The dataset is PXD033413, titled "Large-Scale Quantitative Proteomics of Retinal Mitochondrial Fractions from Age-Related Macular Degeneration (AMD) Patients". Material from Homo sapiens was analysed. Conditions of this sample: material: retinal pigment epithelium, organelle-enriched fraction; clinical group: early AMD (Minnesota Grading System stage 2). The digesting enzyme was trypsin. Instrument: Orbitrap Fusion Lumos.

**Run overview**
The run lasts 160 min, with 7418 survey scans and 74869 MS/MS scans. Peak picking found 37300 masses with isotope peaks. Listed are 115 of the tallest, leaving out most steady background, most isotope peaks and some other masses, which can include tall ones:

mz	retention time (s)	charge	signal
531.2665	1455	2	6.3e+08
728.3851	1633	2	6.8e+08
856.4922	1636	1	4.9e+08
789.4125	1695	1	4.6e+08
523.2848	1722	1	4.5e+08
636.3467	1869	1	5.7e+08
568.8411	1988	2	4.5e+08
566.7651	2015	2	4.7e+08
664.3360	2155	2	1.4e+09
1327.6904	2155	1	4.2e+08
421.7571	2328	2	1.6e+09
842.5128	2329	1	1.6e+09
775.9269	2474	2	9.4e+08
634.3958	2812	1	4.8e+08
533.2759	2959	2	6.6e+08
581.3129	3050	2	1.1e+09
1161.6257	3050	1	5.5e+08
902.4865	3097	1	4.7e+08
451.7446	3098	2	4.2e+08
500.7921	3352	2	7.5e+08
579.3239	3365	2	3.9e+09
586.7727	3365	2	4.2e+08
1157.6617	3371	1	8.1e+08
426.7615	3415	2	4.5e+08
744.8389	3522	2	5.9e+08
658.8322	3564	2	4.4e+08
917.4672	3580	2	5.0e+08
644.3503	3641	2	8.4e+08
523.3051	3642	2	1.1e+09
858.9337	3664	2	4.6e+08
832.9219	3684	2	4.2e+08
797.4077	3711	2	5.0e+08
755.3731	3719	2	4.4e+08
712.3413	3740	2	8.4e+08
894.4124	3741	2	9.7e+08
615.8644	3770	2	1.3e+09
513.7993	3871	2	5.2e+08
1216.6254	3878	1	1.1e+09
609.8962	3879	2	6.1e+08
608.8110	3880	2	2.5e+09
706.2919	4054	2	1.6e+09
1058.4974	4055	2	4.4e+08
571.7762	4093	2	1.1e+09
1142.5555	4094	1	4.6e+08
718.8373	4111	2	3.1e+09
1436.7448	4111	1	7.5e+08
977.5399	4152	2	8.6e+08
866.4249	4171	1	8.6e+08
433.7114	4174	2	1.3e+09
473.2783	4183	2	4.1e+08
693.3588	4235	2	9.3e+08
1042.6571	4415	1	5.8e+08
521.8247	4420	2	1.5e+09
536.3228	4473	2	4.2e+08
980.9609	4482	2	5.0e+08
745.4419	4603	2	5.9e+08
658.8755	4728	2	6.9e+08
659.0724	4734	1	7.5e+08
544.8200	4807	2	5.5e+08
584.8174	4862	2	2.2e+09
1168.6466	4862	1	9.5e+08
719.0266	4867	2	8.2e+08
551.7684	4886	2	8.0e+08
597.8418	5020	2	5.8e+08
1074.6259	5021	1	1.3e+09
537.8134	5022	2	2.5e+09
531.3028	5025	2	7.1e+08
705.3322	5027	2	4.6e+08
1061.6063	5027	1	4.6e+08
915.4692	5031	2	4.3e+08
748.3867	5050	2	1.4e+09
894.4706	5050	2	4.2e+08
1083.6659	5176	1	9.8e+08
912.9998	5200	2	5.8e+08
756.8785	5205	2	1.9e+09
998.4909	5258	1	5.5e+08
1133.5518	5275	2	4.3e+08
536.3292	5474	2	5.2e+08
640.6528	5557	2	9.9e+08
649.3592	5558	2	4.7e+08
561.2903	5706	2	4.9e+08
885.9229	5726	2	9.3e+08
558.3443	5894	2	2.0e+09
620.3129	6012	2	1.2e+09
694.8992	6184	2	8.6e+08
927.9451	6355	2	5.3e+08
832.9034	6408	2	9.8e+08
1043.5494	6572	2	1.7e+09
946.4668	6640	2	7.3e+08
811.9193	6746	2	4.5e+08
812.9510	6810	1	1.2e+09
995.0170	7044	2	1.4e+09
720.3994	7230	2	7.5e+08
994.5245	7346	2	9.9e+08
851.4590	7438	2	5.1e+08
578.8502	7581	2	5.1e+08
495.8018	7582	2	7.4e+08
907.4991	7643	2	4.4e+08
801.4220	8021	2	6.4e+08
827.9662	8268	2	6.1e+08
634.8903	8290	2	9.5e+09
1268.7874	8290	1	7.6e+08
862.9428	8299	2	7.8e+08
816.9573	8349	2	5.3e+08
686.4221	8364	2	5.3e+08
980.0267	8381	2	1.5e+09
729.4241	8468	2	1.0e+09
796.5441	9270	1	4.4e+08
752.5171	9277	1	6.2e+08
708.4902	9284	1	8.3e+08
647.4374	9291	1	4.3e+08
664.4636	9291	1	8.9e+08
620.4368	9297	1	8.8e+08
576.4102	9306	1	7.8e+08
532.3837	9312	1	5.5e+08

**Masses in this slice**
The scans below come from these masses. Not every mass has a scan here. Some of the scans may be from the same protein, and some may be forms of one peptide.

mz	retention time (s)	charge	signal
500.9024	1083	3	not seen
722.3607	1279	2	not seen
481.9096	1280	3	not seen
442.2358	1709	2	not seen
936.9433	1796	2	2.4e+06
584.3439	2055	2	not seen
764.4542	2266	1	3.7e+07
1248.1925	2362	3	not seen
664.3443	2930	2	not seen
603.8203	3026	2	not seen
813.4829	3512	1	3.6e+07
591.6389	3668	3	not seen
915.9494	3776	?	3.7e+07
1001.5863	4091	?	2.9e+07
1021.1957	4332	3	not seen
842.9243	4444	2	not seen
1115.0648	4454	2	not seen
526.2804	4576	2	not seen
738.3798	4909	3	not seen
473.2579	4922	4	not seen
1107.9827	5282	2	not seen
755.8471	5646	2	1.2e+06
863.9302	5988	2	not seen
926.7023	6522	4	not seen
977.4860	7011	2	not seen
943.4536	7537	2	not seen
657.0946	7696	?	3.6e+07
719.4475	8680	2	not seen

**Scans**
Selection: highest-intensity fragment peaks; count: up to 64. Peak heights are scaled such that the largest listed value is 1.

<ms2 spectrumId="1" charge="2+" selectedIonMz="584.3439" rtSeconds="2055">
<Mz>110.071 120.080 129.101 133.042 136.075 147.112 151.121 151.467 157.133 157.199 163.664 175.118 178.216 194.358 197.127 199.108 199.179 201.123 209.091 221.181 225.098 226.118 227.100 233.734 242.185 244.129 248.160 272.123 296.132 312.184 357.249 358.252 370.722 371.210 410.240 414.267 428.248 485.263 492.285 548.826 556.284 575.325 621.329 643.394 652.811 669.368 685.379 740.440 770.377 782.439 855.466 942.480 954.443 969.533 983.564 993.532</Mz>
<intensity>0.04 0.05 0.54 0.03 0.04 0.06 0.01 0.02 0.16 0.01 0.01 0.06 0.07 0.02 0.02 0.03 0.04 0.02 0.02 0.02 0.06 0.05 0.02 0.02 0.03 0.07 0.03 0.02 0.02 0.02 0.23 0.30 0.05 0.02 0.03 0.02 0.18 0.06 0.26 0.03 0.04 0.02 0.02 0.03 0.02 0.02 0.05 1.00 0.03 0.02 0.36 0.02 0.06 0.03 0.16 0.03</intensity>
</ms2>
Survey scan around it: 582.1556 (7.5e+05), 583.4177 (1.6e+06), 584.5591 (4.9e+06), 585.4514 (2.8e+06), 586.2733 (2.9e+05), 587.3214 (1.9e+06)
Leading candidate: ALKDPNQLIR (0.99)
Matched peaks:
175.12,y1
643.39,y5
740.44,y6
370.72,y6^2
855.47,y7
983.56,y8
492.29,y8^2
548.83,y9^2
428.25,b4
410.24,b4-H2O
621.33,b6-H2O
157.13,a2
242.19,int(LK)
244.13,int(KD)

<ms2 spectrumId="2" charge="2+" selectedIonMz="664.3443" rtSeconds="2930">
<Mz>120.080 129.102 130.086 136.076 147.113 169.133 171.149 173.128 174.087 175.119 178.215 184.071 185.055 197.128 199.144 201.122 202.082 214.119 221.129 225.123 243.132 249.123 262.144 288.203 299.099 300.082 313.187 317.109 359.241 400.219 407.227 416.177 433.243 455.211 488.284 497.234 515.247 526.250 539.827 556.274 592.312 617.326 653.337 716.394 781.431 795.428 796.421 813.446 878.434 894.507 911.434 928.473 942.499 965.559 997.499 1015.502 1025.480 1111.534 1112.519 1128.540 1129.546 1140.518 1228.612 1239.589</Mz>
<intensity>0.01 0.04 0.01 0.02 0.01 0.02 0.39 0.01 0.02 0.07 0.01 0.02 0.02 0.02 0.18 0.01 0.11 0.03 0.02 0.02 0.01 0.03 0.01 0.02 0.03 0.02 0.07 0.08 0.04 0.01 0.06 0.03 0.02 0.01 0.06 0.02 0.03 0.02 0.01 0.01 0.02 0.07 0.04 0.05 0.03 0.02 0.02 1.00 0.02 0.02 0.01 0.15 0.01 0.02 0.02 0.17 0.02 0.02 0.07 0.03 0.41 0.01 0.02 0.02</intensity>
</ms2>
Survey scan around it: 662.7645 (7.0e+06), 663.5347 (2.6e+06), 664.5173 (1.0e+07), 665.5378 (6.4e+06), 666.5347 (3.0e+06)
Leading candidate: VVNSDPVEEAIR (0.99)
Matched peaks:
175.12,y1
288.20,y2
359.24,y3
488.28,y4
617.33,y5
716.39,y6
813.45,y7
407.23,y7^2
928.47,y8
1015.50,y9
1129.55,y10
1228.61,y11
199.14,b2
313.19,b3
400.22,b4
515.25,b5
796.42,y7-NH3
997.50,y9-H2O
1111.53,y10-H2O
1112.52,y10-NH3
556.27,y10-H2O^2
497.23,b5-H2O
171.15,a2
169.13,int(PV-CO)
174.09,int(NS-CO)
184.07,int(NS-H2O)
197.13,int(PV)
202.08,int(NS)
214.12,int(VN)
299.10,int(NSD-H2O)
317.11,int(NSD)
416.18,int(VNSD)
455.21,int(PVEE)
526.25,int(PVEEA)

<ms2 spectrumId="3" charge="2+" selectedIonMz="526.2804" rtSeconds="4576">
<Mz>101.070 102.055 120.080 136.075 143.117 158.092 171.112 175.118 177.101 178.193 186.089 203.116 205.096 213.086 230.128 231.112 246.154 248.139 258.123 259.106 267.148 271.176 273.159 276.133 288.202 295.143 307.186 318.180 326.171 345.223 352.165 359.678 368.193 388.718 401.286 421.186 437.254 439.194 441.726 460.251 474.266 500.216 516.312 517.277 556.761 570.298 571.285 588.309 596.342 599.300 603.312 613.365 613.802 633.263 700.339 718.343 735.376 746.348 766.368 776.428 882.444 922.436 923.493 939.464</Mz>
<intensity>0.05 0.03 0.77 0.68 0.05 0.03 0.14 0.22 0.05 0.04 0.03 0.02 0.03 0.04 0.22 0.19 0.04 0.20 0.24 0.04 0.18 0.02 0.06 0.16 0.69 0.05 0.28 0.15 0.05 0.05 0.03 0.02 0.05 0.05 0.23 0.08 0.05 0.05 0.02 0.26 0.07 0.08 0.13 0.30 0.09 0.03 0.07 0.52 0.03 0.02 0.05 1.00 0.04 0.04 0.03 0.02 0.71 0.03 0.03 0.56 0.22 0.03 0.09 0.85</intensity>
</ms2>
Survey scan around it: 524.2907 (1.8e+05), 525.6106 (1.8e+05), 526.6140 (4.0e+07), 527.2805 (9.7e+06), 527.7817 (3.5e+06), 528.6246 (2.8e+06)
Leading candidate: QFYPDLIR (0.99)
Matched peaks:
175.12,y1
288.20,y2
401.29,y3
516.31,y4
613.37,y5
307.19,y5^2
776.43,y6
388.72,y6^2
923.49,y7
276.13,b2
439.19,b3
158.09,y1-NH3
271.18,y2-NH3
596.34,y5-NH3
258.12,b2-H2O
259.11,b2-NH3
421.19,b3-H2O
633.26,b5-H2O
746.35,b6-H2O
101.07,a1
248.14,a2
517.28,precursor-H2O^2
213.09,int(PD)
326.17,int(PDL)
120.08,immonium F
136.08,immonium Y
Likely co-fragmented peptide: IGFFQGDIR, charge 2, m/z 526.78; its peaks: b2 171.11, b3 318.18, y4 460.25, y5 588.31, y6 735.38, y7 882.44, y8 939.46

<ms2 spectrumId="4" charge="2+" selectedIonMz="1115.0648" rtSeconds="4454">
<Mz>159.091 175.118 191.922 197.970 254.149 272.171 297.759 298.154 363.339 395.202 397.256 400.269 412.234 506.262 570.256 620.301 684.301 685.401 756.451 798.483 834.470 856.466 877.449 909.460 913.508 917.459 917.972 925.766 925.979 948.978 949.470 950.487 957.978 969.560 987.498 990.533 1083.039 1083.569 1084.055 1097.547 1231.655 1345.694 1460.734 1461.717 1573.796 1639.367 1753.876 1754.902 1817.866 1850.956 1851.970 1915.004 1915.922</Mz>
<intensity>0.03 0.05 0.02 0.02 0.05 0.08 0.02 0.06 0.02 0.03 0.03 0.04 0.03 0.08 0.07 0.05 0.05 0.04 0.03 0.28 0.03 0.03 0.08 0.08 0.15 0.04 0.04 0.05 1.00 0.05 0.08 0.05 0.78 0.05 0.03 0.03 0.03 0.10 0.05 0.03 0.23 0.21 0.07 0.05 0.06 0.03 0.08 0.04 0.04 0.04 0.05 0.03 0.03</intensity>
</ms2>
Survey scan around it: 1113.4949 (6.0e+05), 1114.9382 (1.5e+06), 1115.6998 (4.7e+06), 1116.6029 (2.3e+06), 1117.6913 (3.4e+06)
Leading candidate: WKPPM(ox)IDNPSYQGIWKPR (0.99)
Matched peaks:
175.12,y1
272.17,y2
400.27,y3
756.45,y6
1231.66,y10
1345.69,y11
1460.73,y12
1573.80,y13
909.46,y15^2
957.98,y16^2
412.23,b3
877.45,y15-CH4SO^2
1850.96,y16-CH4SO
925.98,y16-CH4SO^2
948.98,y16-H2O^2
949.47,y16-NH3^2
298.15,b2-NH3
395.20,b3-NH3
570.26,int(PPM(ox)ID)
684.30,int(PPM(ox)IDN)
159.09,immonium W
1851.97,y16-CH4SO isotope

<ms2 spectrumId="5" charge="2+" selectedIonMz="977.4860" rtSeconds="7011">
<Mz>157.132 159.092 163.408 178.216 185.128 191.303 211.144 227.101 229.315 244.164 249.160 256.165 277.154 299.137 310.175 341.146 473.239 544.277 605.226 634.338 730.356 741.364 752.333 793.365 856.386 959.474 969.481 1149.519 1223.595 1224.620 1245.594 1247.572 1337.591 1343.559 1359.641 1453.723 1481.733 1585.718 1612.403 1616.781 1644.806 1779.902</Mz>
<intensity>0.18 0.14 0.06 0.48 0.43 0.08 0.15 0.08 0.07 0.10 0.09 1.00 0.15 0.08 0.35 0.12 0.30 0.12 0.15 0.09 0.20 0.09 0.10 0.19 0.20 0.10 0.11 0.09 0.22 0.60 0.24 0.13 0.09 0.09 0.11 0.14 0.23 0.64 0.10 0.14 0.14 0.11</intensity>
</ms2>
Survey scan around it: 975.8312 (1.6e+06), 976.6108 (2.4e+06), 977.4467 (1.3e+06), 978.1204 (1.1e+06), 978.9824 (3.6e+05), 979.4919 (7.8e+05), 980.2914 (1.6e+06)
Leading candidate: LAALPENPPAIDWAYYK with a sodium ion in place of a proton (+21.982 Da) (unlocalised) (0.90)
Matched peaks:
310.18,y2
473.24,y3
544.28,y4
730.36,y5
1245.59,y10
1359.64,y11
1585.72,y13
793.37,y13^2
185.13,b2
256.17,b3
1224.62,b12
1481.73,b14
1644.81,b15
157.13,a2
211.14,int(LP)
227.10,int(PE)
341.15,int(PEN)
159.09,immonium W

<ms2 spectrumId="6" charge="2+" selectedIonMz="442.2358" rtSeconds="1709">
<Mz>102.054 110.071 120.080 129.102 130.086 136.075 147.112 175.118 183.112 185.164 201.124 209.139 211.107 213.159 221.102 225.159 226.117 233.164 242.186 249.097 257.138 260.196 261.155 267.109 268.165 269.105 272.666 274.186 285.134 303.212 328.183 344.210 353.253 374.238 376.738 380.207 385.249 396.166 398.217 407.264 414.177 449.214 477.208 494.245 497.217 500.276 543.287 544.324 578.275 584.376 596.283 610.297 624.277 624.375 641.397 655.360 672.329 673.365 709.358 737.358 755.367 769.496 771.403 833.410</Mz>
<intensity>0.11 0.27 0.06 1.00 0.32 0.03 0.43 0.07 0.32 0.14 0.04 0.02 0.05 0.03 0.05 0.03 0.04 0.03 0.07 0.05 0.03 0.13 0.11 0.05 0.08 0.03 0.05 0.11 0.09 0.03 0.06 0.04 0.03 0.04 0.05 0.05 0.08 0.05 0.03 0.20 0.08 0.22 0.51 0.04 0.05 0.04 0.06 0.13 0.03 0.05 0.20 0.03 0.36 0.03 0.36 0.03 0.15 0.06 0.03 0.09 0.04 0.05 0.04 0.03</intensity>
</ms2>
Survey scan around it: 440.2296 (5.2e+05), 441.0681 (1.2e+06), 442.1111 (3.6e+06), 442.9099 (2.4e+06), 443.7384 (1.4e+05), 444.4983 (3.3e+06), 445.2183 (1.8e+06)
Leading candidate: E(-h2o)VEHFLK (0.80); EVE(-h2o)HFLK (0.05)
Matched peaks (best match):
147.11,y1
260.20,y2
407.26,y3
544.32,y4
272.67,y4^2
673.37,y5
211.11,b2
477.21,b4
624.28,b5
737.36,b6
129.10,y1-H2O
130.09,y1-NH3
242.19,y2-H2O
655.36,y5-H2O
328.18,y5-H2O^2
183.11,a2
449.21,a4
596.28,a5
249.10,int(EH-H2O)
257.14,int(HF-CO)
267.11,int(EH)
285.13,int(HF)
396.17,int(EHF-H2O)
398.22,int(HFL)
414.18,int(EHF)
102.05,immonium E
110.07,immonium H
120.08,immonium F

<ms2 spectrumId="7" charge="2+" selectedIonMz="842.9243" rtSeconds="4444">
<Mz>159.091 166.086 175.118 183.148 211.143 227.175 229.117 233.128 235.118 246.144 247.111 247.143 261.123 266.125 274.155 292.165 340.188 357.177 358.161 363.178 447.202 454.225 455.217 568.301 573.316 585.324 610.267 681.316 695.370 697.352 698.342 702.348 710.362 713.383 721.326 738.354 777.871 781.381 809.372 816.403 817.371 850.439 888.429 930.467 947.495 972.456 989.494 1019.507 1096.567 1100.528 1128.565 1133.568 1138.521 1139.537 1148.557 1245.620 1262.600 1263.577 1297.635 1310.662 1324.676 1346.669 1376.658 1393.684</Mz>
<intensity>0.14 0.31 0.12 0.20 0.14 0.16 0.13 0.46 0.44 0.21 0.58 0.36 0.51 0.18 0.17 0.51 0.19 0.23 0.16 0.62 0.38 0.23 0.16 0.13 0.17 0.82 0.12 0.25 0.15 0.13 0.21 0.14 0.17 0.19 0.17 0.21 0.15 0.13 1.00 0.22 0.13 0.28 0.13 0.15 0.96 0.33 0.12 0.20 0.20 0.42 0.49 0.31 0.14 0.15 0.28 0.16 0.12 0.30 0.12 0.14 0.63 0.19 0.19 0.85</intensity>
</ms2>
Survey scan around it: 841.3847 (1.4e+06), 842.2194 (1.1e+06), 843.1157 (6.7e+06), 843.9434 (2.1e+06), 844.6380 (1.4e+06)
Leading candidate: KYPYWPHQPIENL (0.99)
Matched peaks:
246.14,y2
585.32,y5
713.38,y6
850.44,y7
947.50,y8
1133.57,y9
1393.68,y11
697.35,y11^2
292.17,b2
738.35,b5
1100.53,b8
1310.66,b10
229.12,y2-NH3
357.18,y3-H2O
358.16,y3-NH3
568.30,y5-NH3
695.37,y6-H2O
930.47,y8-NH3
1376.66,y11-NH3
274.16,b2-H2O
721.33,b5-NH3
710.36,a5
340.19,int(PIE)
363.18,int(PHQ)
447.20,int(PYW)
454.23,int(PIEN)
573.32,int(PHQPI)
610.27,int(YPYW)
681.32,int(PYWPH)
809.37,int(PYWPHQ)
159.09,immonium W

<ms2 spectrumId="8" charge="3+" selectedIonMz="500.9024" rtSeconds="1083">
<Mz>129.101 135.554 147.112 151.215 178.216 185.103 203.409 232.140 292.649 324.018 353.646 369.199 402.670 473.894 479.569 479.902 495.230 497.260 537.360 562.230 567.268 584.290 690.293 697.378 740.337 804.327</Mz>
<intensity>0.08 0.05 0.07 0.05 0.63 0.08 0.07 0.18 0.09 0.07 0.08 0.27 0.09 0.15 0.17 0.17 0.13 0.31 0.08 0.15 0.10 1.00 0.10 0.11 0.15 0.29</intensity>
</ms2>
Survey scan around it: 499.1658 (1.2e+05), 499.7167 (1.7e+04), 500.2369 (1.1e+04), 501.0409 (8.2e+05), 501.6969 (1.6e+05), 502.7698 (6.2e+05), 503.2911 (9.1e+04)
Leading candidate: EREM(ox)QNLSQHGR (0.99)
Matched peaks:
232.14,y2
369.20,y3
185.10,y3^2
497.26,y4
584.29,y5
292.65,y5^2
697.38,y6
562.23,b4
690.29,b5
804.33,b6
402.67,b6^2
567.27,y5-NH3
740.34,b6-CH4SO
479.57,precursor-CH4SO^3
495.23,precursor-NH3^3
479.90,precursor-CH4SO^3 isotope

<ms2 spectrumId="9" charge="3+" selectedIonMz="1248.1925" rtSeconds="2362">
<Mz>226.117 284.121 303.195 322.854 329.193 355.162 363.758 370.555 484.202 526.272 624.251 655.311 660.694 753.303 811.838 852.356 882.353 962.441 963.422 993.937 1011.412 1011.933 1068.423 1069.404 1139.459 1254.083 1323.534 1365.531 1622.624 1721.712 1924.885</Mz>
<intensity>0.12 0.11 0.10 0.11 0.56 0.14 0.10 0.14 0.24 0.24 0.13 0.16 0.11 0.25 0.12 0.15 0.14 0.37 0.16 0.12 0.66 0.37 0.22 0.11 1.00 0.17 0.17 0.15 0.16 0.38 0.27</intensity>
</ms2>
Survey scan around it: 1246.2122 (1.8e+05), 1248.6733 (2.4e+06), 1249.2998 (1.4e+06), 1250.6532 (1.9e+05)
Leading candidate: GAHGETEAEEGAPEGAEVPQGGEETSGAQQVEGAS(ph)PGR (0.85)
Matched peaks:
329.19,y3
284.12,y5^2
624.25,y6
852.36,y8
753.30,b8
882.35,b9
1011.41,b10
1068.42,b11
1139.46,b12
1365.53,b14
1622.62,b17
811.84,b17^2
1721.71,b18
526.27,y6-H3PO4
655.31,y7-H3PO4
962.44,y20-H3PO4^2
993.94,b21-NH3^2
226.12,int(PQ)
355.16,int(EGAP)
484.20,int(PEGAE)

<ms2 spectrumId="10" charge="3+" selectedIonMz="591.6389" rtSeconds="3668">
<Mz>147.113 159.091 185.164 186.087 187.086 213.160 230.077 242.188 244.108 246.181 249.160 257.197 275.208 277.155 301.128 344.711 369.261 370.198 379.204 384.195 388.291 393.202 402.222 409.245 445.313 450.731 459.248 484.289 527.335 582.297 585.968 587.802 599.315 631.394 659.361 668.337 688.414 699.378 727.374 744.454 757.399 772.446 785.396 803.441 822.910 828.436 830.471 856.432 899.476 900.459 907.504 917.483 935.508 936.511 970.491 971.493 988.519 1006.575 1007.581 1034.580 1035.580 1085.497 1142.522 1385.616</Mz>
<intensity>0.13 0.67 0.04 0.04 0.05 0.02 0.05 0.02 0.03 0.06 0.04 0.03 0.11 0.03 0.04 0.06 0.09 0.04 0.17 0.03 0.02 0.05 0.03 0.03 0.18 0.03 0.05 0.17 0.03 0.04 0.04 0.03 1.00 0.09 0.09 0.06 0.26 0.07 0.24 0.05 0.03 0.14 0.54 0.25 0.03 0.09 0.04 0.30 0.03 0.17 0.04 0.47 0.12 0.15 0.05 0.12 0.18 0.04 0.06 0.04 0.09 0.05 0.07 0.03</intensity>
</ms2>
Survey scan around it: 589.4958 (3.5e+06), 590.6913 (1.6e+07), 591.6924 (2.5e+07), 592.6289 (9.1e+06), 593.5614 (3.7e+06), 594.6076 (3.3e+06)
Leading candidate: RIVDDWANDGWGLKK (0.99)
Matched peaks:
147.11,y1
275.21,y2
388.29,y3
445.31,y4
631.39,y5
688.41,y6
344.71,y6^2
803.44,y7
402.22,y7^2
917.48,y8
459.25,y8^2
988.52,y9
587.80,y10^2
369.26,b3
484.29,b4
599.32,b5
785.40,b6
393.20,b6^2
856.43,b7
1085.50,b9
1142.52,b10
1385.62,b12
257.20,y2-H2O
899.48,y8-H2O
900.46,y8-NH3
450.73,y8-NH3^2
971.49,y9-NH3
384.20,b6-H2O^2
757.40,a6
828.44,a7
585.97,precursor-NH3^3
185.16,int(IV-CO)
186.09,int(AN)
213.16,int(IV)
230.08,int(ND)
242.19,int(LK)
244.11,int(GW)
301.13,int(GWG)
159.09,immonium W
Likely co-fragmented peptide: RFQINIYVK, charge 2, m/z 590.84; its peaks: y2 246.18, y3 409.25, b5 659.36, b6 772.45, b7 935.51, b8 1034.58

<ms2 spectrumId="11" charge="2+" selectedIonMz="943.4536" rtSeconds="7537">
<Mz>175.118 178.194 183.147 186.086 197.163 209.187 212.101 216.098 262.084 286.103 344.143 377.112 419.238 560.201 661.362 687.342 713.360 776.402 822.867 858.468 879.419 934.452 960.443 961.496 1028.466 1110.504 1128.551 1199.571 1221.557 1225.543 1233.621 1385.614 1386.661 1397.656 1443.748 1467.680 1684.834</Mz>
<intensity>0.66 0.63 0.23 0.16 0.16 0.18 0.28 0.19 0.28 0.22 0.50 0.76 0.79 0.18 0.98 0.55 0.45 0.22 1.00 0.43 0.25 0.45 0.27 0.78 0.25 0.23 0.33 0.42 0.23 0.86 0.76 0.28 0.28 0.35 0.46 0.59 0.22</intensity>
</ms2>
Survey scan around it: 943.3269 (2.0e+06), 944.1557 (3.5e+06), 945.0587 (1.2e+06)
Leading candidate: KIPNPDFFEDLEPFR + a sodium ion in place of a proton (+21.982 Da) (site open) (0.90)
Matched peaks:
175.12,y1
419.24,y3
661.36,y5
776.40,y6
1199.57,y9
822.87,y13^2
879.42,y14^2
687.34,b6
1110.50,b9
1225.54,b10
1467.68,b12
934.45,precursor-H2O^2
212.10,int(PN)

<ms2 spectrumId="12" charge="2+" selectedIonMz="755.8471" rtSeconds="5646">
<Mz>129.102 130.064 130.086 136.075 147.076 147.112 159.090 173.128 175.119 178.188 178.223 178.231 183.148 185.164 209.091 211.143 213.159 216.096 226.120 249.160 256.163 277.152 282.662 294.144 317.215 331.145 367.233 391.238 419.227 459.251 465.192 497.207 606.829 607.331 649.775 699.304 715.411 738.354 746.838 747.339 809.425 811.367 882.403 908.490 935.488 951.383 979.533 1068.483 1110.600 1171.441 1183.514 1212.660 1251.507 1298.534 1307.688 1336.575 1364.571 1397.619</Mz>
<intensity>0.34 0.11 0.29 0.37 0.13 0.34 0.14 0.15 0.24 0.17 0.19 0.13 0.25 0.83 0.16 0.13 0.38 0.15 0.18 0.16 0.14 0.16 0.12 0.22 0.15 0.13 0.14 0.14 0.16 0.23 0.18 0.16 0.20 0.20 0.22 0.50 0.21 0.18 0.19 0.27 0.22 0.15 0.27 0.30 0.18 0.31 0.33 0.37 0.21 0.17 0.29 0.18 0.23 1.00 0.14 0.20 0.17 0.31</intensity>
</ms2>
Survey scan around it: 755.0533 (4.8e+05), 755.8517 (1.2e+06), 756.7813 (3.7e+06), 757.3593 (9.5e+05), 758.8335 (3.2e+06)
Leading candidate: IVDDWANDGWGLK, carrying a sodium ion in place of a proton (+21.982 Da) at an undetermined site (0.90)
Matched peaks:
147.11,y1
317.22,y3
811.37,y7
882.40,y8
1068.48,y9
1183.51,y10
1298.53,y11
649.78,y11^2
1397.62,y12
699.30,y12^2
213.16,b2
951.38,b8
1251.51,b11
1364.57,b12
129.10,y1-H2O
130.09,y1-NH3
185.16,a2
746.84,precursor-H2O^2
747.34,precursor-NH3^2
159.09,immonium W

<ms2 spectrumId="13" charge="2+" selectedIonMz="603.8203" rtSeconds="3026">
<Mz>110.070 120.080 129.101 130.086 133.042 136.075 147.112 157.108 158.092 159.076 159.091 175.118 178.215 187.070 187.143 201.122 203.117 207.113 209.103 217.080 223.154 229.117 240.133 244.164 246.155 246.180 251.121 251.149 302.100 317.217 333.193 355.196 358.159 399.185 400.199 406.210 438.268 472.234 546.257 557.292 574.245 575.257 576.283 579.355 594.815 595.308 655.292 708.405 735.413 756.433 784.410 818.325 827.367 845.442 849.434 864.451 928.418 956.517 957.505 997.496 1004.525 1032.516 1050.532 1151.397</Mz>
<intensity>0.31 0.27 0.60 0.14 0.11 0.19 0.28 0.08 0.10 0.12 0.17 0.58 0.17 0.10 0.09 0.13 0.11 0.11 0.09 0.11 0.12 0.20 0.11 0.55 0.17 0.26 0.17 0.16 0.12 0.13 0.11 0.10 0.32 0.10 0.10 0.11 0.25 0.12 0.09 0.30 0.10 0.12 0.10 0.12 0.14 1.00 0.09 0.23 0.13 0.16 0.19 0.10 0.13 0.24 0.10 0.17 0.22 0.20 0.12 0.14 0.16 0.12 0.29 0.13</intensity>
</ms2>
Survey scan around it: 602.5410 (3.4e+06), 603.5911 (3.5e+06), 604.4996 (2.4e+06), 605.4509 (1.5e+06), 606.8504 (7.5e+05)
Leading candidate: RWEQALTFR (0.99)
Matched peaks:
175.12,y1
735.41,y6
864.45,y7
1050.53,y8
472.23,b3
784.41,b6
1032.52,b8
157.11,y1-H2O
158.09,y1-NH3
406.21,y3-NH3
1004.53,a8
594.82,precursor-H2O^2
595.31,precursor-NH3^2
120.08,immonium F
159.09,immonium W

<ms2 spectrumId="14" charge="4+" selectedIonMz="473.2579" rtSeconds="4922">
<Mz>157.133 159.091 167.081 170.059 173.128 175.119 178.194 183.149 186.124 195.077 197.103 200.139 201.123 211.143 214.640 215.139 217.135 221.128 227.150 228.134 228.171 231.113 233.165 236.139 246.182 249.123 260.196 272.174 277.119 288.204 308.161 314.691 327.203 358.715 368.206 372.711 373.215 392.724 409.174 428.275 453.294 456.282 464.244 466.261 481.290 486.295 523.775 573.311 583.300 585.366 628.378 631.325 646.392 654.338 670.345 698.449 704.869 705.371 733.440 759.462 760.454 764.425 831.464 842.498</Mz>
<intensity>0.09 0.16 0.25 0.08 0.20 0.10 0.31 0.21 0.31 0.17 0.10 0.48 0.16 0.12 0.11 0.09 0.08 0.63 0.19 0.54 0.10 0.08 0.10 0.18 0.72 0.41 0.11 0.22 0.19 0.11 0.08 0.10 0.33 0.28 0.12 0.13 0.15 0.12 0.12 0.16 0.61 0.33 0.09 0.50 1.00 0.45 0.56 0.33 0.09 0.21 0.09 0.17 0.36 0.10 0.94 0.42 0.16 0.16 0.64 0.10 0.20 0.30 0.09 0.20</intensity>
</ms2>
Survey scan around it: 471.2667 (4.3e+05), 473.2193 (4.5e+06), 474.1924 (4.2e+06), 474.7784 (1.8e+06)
Leading candidate: no confident match

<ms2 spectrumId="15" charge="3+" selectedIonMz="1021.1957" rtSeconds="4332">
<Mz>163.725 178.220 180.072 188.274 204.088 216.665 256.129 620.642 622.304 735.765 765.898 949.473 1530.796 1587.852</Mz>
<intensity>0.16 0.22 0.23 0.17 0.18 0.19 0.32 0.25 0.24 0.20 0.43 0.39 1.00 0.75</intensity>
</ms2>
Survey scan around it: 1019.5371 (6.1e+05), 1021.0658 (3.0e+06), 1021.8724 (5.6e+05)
Leading candidate: LIMHLIEEHSIVDPTYIEDFLLTYR via the M+1 peak (0.55)
Matched peaks:
1530.80,b13
765.90,b13^2

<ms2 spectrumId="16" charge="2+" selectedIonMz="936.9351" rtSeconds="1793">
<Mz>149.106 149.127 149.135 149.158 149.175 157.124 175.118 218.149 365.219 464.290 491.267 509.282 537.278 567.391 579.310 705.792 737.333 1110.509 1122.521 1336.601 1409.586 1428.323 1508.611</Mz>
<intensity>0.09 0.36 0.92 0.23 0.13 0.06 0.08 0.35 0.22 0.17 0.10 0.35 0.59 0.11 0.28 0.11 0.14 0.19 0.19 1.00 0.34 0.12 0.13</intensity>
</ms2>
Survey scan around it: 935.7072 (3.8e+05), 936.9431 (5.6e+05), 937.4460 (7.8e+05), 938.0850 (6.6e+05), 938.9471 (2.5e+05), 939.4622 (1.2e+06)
Leading candidate: LGTQHPESNSAGN(deam)DVFAK (0.85)
Matched peaks:
218.15,y2
365.22,y3
464.29,y4
579.31,y5
1110.51,y11
1336.60,y13
737.33,y14^2
537.28,b5
1122.52,b11
1409.59,b14
509.28,a5

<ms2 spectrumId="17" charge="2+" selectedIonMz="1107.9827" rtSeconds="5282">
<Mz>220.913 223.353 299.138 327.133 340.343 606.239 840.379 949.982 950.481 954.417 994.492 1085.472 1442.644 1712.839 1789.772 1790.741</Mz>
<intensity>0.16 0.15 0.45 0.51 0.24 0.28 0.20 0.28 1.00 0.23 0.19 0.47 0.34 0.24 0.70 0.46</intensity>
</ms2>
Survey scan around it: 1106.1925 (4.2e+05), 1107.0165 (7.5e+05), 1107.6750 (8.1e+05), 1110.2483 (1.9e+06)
Leading candidate: YYVPSYEEVMNTNYSEAR (0.90)
Matched peaks:
840.38,y7
954.42,y8
1085.47,y9
1442.64,y12
1789.77,y15
327.13,b2
299.14,a2
606.24,int(PSYEE)

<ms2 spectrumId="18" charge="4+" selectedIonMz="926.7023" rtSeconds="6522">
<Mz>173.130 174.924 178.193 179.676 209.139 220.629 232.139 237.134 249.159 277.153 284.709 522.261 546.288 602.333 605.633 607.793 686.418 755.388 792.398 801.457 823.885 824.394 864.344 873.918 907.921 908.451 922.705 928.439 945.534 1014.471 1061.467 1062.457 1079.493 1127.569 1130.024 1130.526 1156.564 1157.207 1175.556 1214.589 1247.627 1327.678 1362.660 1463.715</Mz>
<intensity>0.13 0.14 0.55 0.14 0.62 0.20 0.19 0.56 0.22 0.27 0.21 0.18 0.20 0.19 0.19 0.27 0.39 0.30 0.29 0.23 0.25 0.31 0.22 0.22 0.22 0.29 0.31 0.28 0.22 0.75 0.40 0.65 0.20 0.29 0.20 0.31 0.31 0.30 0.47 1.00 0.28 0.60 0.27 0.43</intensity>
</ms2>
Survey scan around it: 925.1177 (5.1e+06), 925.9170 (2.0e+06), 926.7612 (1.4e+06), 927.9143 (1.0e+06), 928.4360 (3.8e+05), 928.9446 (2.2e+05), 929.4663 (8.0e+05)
Leading candidate: no peptide assigned

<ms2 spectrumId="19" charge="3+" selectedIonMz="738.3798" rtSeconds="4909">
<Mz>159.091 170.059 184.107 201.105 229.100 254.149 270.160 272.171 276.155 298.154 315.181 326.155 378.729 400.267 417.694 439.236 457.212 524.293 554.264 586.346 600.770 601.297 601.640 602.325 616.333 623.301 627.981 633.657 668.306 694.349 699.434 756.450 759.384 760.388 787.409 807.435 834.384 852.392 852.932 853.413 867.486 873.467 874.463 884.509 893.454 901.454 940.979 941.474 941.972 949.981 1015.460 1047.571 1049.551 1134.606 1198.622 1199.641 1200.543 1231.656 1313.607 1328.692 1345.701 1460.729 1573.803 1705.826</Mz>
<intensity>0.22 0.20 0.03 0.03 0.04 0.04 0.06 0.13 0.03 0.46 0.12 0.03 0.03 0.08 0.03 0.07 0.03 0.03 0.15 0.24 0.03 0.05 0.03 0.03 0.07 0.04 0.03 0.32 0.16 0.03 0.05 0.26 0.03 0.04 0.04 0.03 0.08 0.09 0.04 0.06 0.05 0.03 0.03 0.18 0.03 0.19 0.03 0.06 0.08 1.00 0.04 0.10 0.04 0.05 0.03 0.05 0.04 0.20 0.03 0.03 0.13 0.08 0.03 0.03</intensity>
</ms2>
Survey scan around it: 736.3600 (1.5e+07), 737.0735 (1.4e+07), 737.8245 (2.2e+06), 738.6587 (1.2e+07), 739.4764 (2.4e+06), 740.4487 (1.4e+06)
Compared with scan 4, the neutral mass is about 16.00 Da lighter. Recurring here: that scan's y2, y3, y6, y10, y11, y12 and y13. Shifted by that mass, divided by the ion's charge: scan 4's y15^2 to 901.45, y16^2 to 949.98.
Leading candidate: WKPPMIDNPSYQGIWKPR (0.99)
Matched peaks:
272.17,y2
400.27,y3
586.35,y4
699.43,y5
756.45,y6
378.73,y6^2
884.51,y7
1047.57,y8
524.29,y8^2
1134.61,y9
1231.66,y10
616.33,y10^2
1345.70,y11
1460.73,y12
1573.80,y13
787.41,y13^2
852.93,y14^2
901.45,y15^2
949.98,y16^2
633.66,y16^3
315.18,b2
867.49,y7-NH3
940.98,y16-H2O^2
941.47,y16-NH3^2
298.15,b2-NH3
623.30,b5-NH3
201.11,int(PM-CO)
229.10,int(PM)
326.16,int(PPM)
439.24,int(PPMI)
457.21,int(PMID)
554.26,int(PPMID)
668.31,int(PPMIDN)
159.09,immonium W
941.97,y16-NH3^2 isotope

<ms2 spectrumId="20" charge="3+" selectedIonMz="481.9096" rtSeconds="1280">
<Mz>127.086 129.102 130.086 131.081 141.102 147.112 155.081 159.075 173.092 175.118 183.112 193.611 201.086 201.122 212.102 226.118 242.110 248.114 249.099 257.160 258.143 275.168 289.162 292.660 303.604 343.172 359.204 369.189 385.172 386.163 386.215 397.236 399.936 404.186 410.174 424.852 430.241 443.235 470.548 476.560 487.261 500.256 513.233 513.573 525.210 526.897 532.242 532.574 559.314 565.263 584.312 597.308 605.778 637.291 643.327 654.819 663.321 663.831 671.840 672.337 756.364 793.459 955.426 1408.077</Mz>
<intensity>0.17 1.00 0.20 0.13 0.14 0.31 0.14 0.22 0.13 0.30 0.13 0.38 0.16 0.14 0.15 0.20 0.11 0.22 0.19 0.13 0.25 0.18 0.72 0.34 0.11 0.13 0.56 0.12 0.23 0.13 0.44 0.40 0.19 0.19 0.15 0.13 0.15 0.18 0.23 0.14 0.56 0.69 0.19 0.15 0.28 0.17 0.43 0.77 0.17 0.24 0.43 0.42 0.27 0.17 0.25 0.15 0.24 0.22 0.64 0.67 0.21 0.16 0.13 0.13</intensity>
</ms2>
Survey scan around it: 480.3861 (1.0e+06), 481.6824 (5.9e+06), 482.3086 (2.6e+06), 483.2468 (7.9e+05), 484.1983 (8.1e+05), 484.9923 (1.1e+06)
Leading candidate: TGERPSQENGIQK (0.99)
Matched peaks:
147.11,y1
275.17,y2
559.31,y5
643.33,y11^2
671.84,y12^2
159.08,b2
756.36,b7
129.10,y1-H2O
130.09,y1-NH3
257.16,y2-H2O
258.14,y2-NH3
663.32,y12-NH3^2
131.08,a2
672.34,y12^2 isotope

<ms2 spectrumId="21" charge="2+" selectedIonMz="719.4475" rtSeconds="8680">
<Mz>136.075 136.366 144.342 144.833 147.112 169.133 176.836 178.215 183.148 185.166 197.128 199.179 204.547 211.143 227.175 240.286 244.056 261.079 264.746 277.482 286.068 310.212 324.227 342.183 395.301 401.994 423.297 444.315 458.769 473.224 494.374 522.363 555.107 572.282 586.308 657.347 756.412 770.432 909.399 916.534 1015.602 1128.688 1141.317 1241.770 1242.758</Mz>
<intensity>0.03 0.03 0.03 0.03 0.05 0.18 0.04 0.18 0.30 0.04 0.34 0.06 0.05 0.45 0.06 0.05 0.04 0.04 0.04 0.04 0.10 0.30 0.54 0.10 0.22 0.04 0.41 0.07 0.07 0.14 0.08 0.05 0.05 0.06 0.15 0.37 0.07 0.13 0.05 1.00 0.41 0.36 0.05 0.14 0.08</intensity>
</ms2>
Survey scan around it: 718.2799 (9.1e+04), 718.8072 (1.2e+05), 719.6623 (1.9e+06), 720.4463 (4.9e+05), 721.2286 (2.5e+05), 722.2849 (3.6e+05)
Leading candidate: VPIIVPIMMLAIK (0.99)
Matched peaks:
147.11,y1
444.32,y4
916.53,y8
458.77,y8^2
1015.60,y9
1128.69,y10
1241.77,y11
197.13,b2
310.21,b3
423.30,b4
522.36,b5
169.13,a2
395.30,a4
183.15,int(PI-CO)
199.18,int(II-CO)
211.14,int(PI)
227.18,int(II)
324.23,int(PII)
342.18,int(PIM)
473.22,int(PIMM)
586.31,int(PIMML)
657.35,int(PIMMLA)

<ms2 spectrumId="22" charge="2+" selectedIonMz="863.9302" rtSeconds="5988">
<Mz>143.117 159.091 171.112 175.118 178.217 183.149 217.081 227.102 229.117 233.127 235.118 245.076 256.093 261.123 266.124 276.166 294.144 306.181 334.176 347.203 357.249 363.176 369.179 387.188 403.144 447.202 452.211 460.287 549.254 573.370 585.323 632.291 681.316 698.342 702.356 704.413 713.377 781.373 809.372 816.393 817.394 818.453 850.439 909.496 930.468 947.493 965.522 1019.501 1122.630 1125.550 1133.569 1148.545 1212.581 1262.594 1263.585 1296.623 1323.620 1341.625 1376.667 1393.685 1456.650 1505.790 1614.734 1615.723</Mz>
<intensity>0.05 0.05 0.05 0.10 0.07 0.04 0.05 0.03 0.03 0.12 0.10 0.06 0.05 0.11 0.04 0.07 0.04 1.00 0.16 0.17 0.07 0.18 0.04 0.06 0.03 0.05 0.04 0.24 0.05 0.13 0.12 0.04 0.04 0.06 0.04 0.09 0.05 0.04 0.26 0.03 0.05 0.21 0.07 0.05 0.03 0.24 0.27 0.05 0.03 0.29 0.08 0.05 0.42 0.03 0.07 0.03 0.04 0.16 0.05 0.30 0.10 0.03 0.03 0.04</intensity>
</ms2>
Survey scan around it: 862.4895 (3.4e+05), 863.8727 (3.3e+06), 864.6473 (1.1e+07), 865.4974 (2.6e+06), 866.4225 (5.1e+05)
Compared with scan 7, this peptide measures about 42.01 Da heavier. Shared peaks include scan 7's y5, y6, y7, y8, y9 and y11. Shifted by that mass: that scan's b2 to 334.18.
Leading candidate: K(ac)YPYWPHQPIENL (0.85)
Matched peaks:
585.32,y5
713.38,y6
850.44,y7
947.49,y8
1133.57,y9
1296.62,y10
1393.69,y11
334.18,b2
229.12,y2-NH3
930.47,y8-NH3
1376.67,y11-NH3
143.12,a1
306.18,a2
363.18,int(PHQ)
447.20,int(PYW)
549.25,int(WPHQ)
681.32,int(PYWPH)
702.36,int(PHQPIE)
809.37,int(PYWPHQ)
159.09,immonium W

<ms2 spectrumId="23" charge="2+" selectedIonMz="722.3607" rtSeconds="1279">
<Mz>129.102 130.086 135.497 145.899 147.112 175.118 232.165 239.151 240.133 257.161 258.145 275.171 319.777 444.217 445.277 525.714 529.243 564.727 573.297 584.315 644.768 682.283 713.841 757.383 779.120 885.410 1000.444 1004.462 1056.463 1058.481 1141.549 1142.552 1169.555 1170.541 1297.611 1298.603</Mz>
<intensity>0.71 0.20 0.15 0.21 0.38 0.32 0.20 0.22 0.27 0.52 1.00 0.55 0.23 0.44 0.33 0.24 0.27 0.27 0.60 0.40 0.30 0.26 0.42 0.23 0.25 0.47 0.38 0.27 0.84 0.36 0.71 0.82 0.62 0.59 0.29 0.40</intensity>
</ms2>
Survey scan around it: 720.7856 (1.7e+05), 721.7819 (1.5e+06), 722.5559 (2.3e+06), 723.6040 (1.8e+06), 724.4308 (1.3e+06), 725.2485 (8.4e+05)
Leading candidate: TGERPSQENGIQK (0.99)
Matched peaks:
147.11,y1
275.17,y2
445.28,y4
444.22,b4
885.41,b8
1056.46,b10
1169.56,b11
1297.61,b12
129.10,y1-H2O
130.09,y1-NH3
257.16,y2-H2O
258.15,y2-NH3
713.84,precursor-NH3^2

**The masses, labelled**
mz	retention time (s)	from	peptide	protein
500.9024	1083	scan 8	EREM(ox)QNLSQHGR	SCAMP1
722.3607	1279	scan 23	TGERPSQENGIQK	OSBPL2
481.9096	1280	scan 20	TGERPSQENGIQK	OSBPL2
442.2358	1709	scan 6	E(-h2o)VEHFLK (site uncertain)	SLC16A3 (or a close relative)
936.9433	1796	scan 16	LGTQHPESNSAGN(deam)DVFAK	CLIC6
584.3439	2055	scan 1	ALKDPNQLIR	AP3B1
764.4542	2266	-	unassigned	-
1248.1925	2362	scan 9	GAHGETEAEEGAPEGAEVPQGGEETSGAQQVEGAS(ph)PGR	CLIC6
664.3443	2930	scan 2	VVNSDPVEEAIR	EHHADH
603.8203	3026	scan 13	RWEQALTFR	MIGA1
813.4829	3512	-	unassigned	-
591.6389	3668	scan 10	RIVDDWANDGWGLKK	CANX
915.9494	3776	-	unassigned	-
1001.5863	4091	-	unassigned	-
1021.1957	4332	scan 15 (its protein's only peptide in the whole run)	LIMHLIEEHSIVDPTYIEDFLLTYR via the M+1 peak (uncertain)	RAPGEF6, if the peptide is right (rests on one peptide)
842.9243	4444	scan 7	KYPYWPHQPIENL	ATP5PD
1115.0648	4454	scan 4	WKPPM(ox)IDNPSYQGIWKPR	CANX
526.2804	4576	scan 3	QFYPDLIR	SELENBP1
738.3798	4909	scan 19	WKPPMIDNPSYQGIWKPR	CANX
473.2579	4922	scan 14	unassigned	-
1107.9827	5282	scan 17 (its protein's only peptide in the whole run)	YYVPSYEEVMNTNYSEAR	TMEM51 (rests on one peptide)
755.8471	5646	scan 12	IVDDWANDGWGLK + a sodium ion in place of a proton (+21.982 Da) (site open)	CANX
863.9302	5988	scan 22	K(ac)YPYWPHQPIENL	ATP5PD
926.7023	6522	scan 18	unassigned	-
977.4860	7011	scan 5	LAALPENPPAIDWAYYK and a sodium ion in place of a proton (+21.982 Da), position not fixed by the fragments	ATP5PD
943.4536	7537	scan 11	KIPNPDFFEDLEPFR, carrying a sodium ion in place of a proton (+21.982 Da) at an undetermined site	CANX
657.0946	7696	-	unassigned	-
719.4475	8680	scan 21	VPIIVPIMMLAIK	AP3B1 (or a close relative)

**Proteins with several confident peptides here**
- Scans 1 and 21: 2 peptides of AP-3 complex subunit beta-1 (AP3B1, O00203). These scans cover residues 123-132 and 144-156 of its 1094 residues. 1 of the peptides could also come from a close relative.
- Scans 4, 10, 11, 12 and 19: 4 peptides of Calnexin (CANX, P27824). These scans cover residues 383-415 and 445-459 of its 592 residues.
- Scans 5, 7 and 22: 2 peptides of ATP synthase peripheral stalk subunit d, mitochondrial (ATP5PD, O75947). These scans cover residues 42-58 and 149-161 of its 161 residues.
- Scans 9 and 16: 2 peptides of Chloride intracellular channel protein 6 (CLIC6, Q96NY7). These scans cover residues 78-115 and 559-576 of its 704 residues.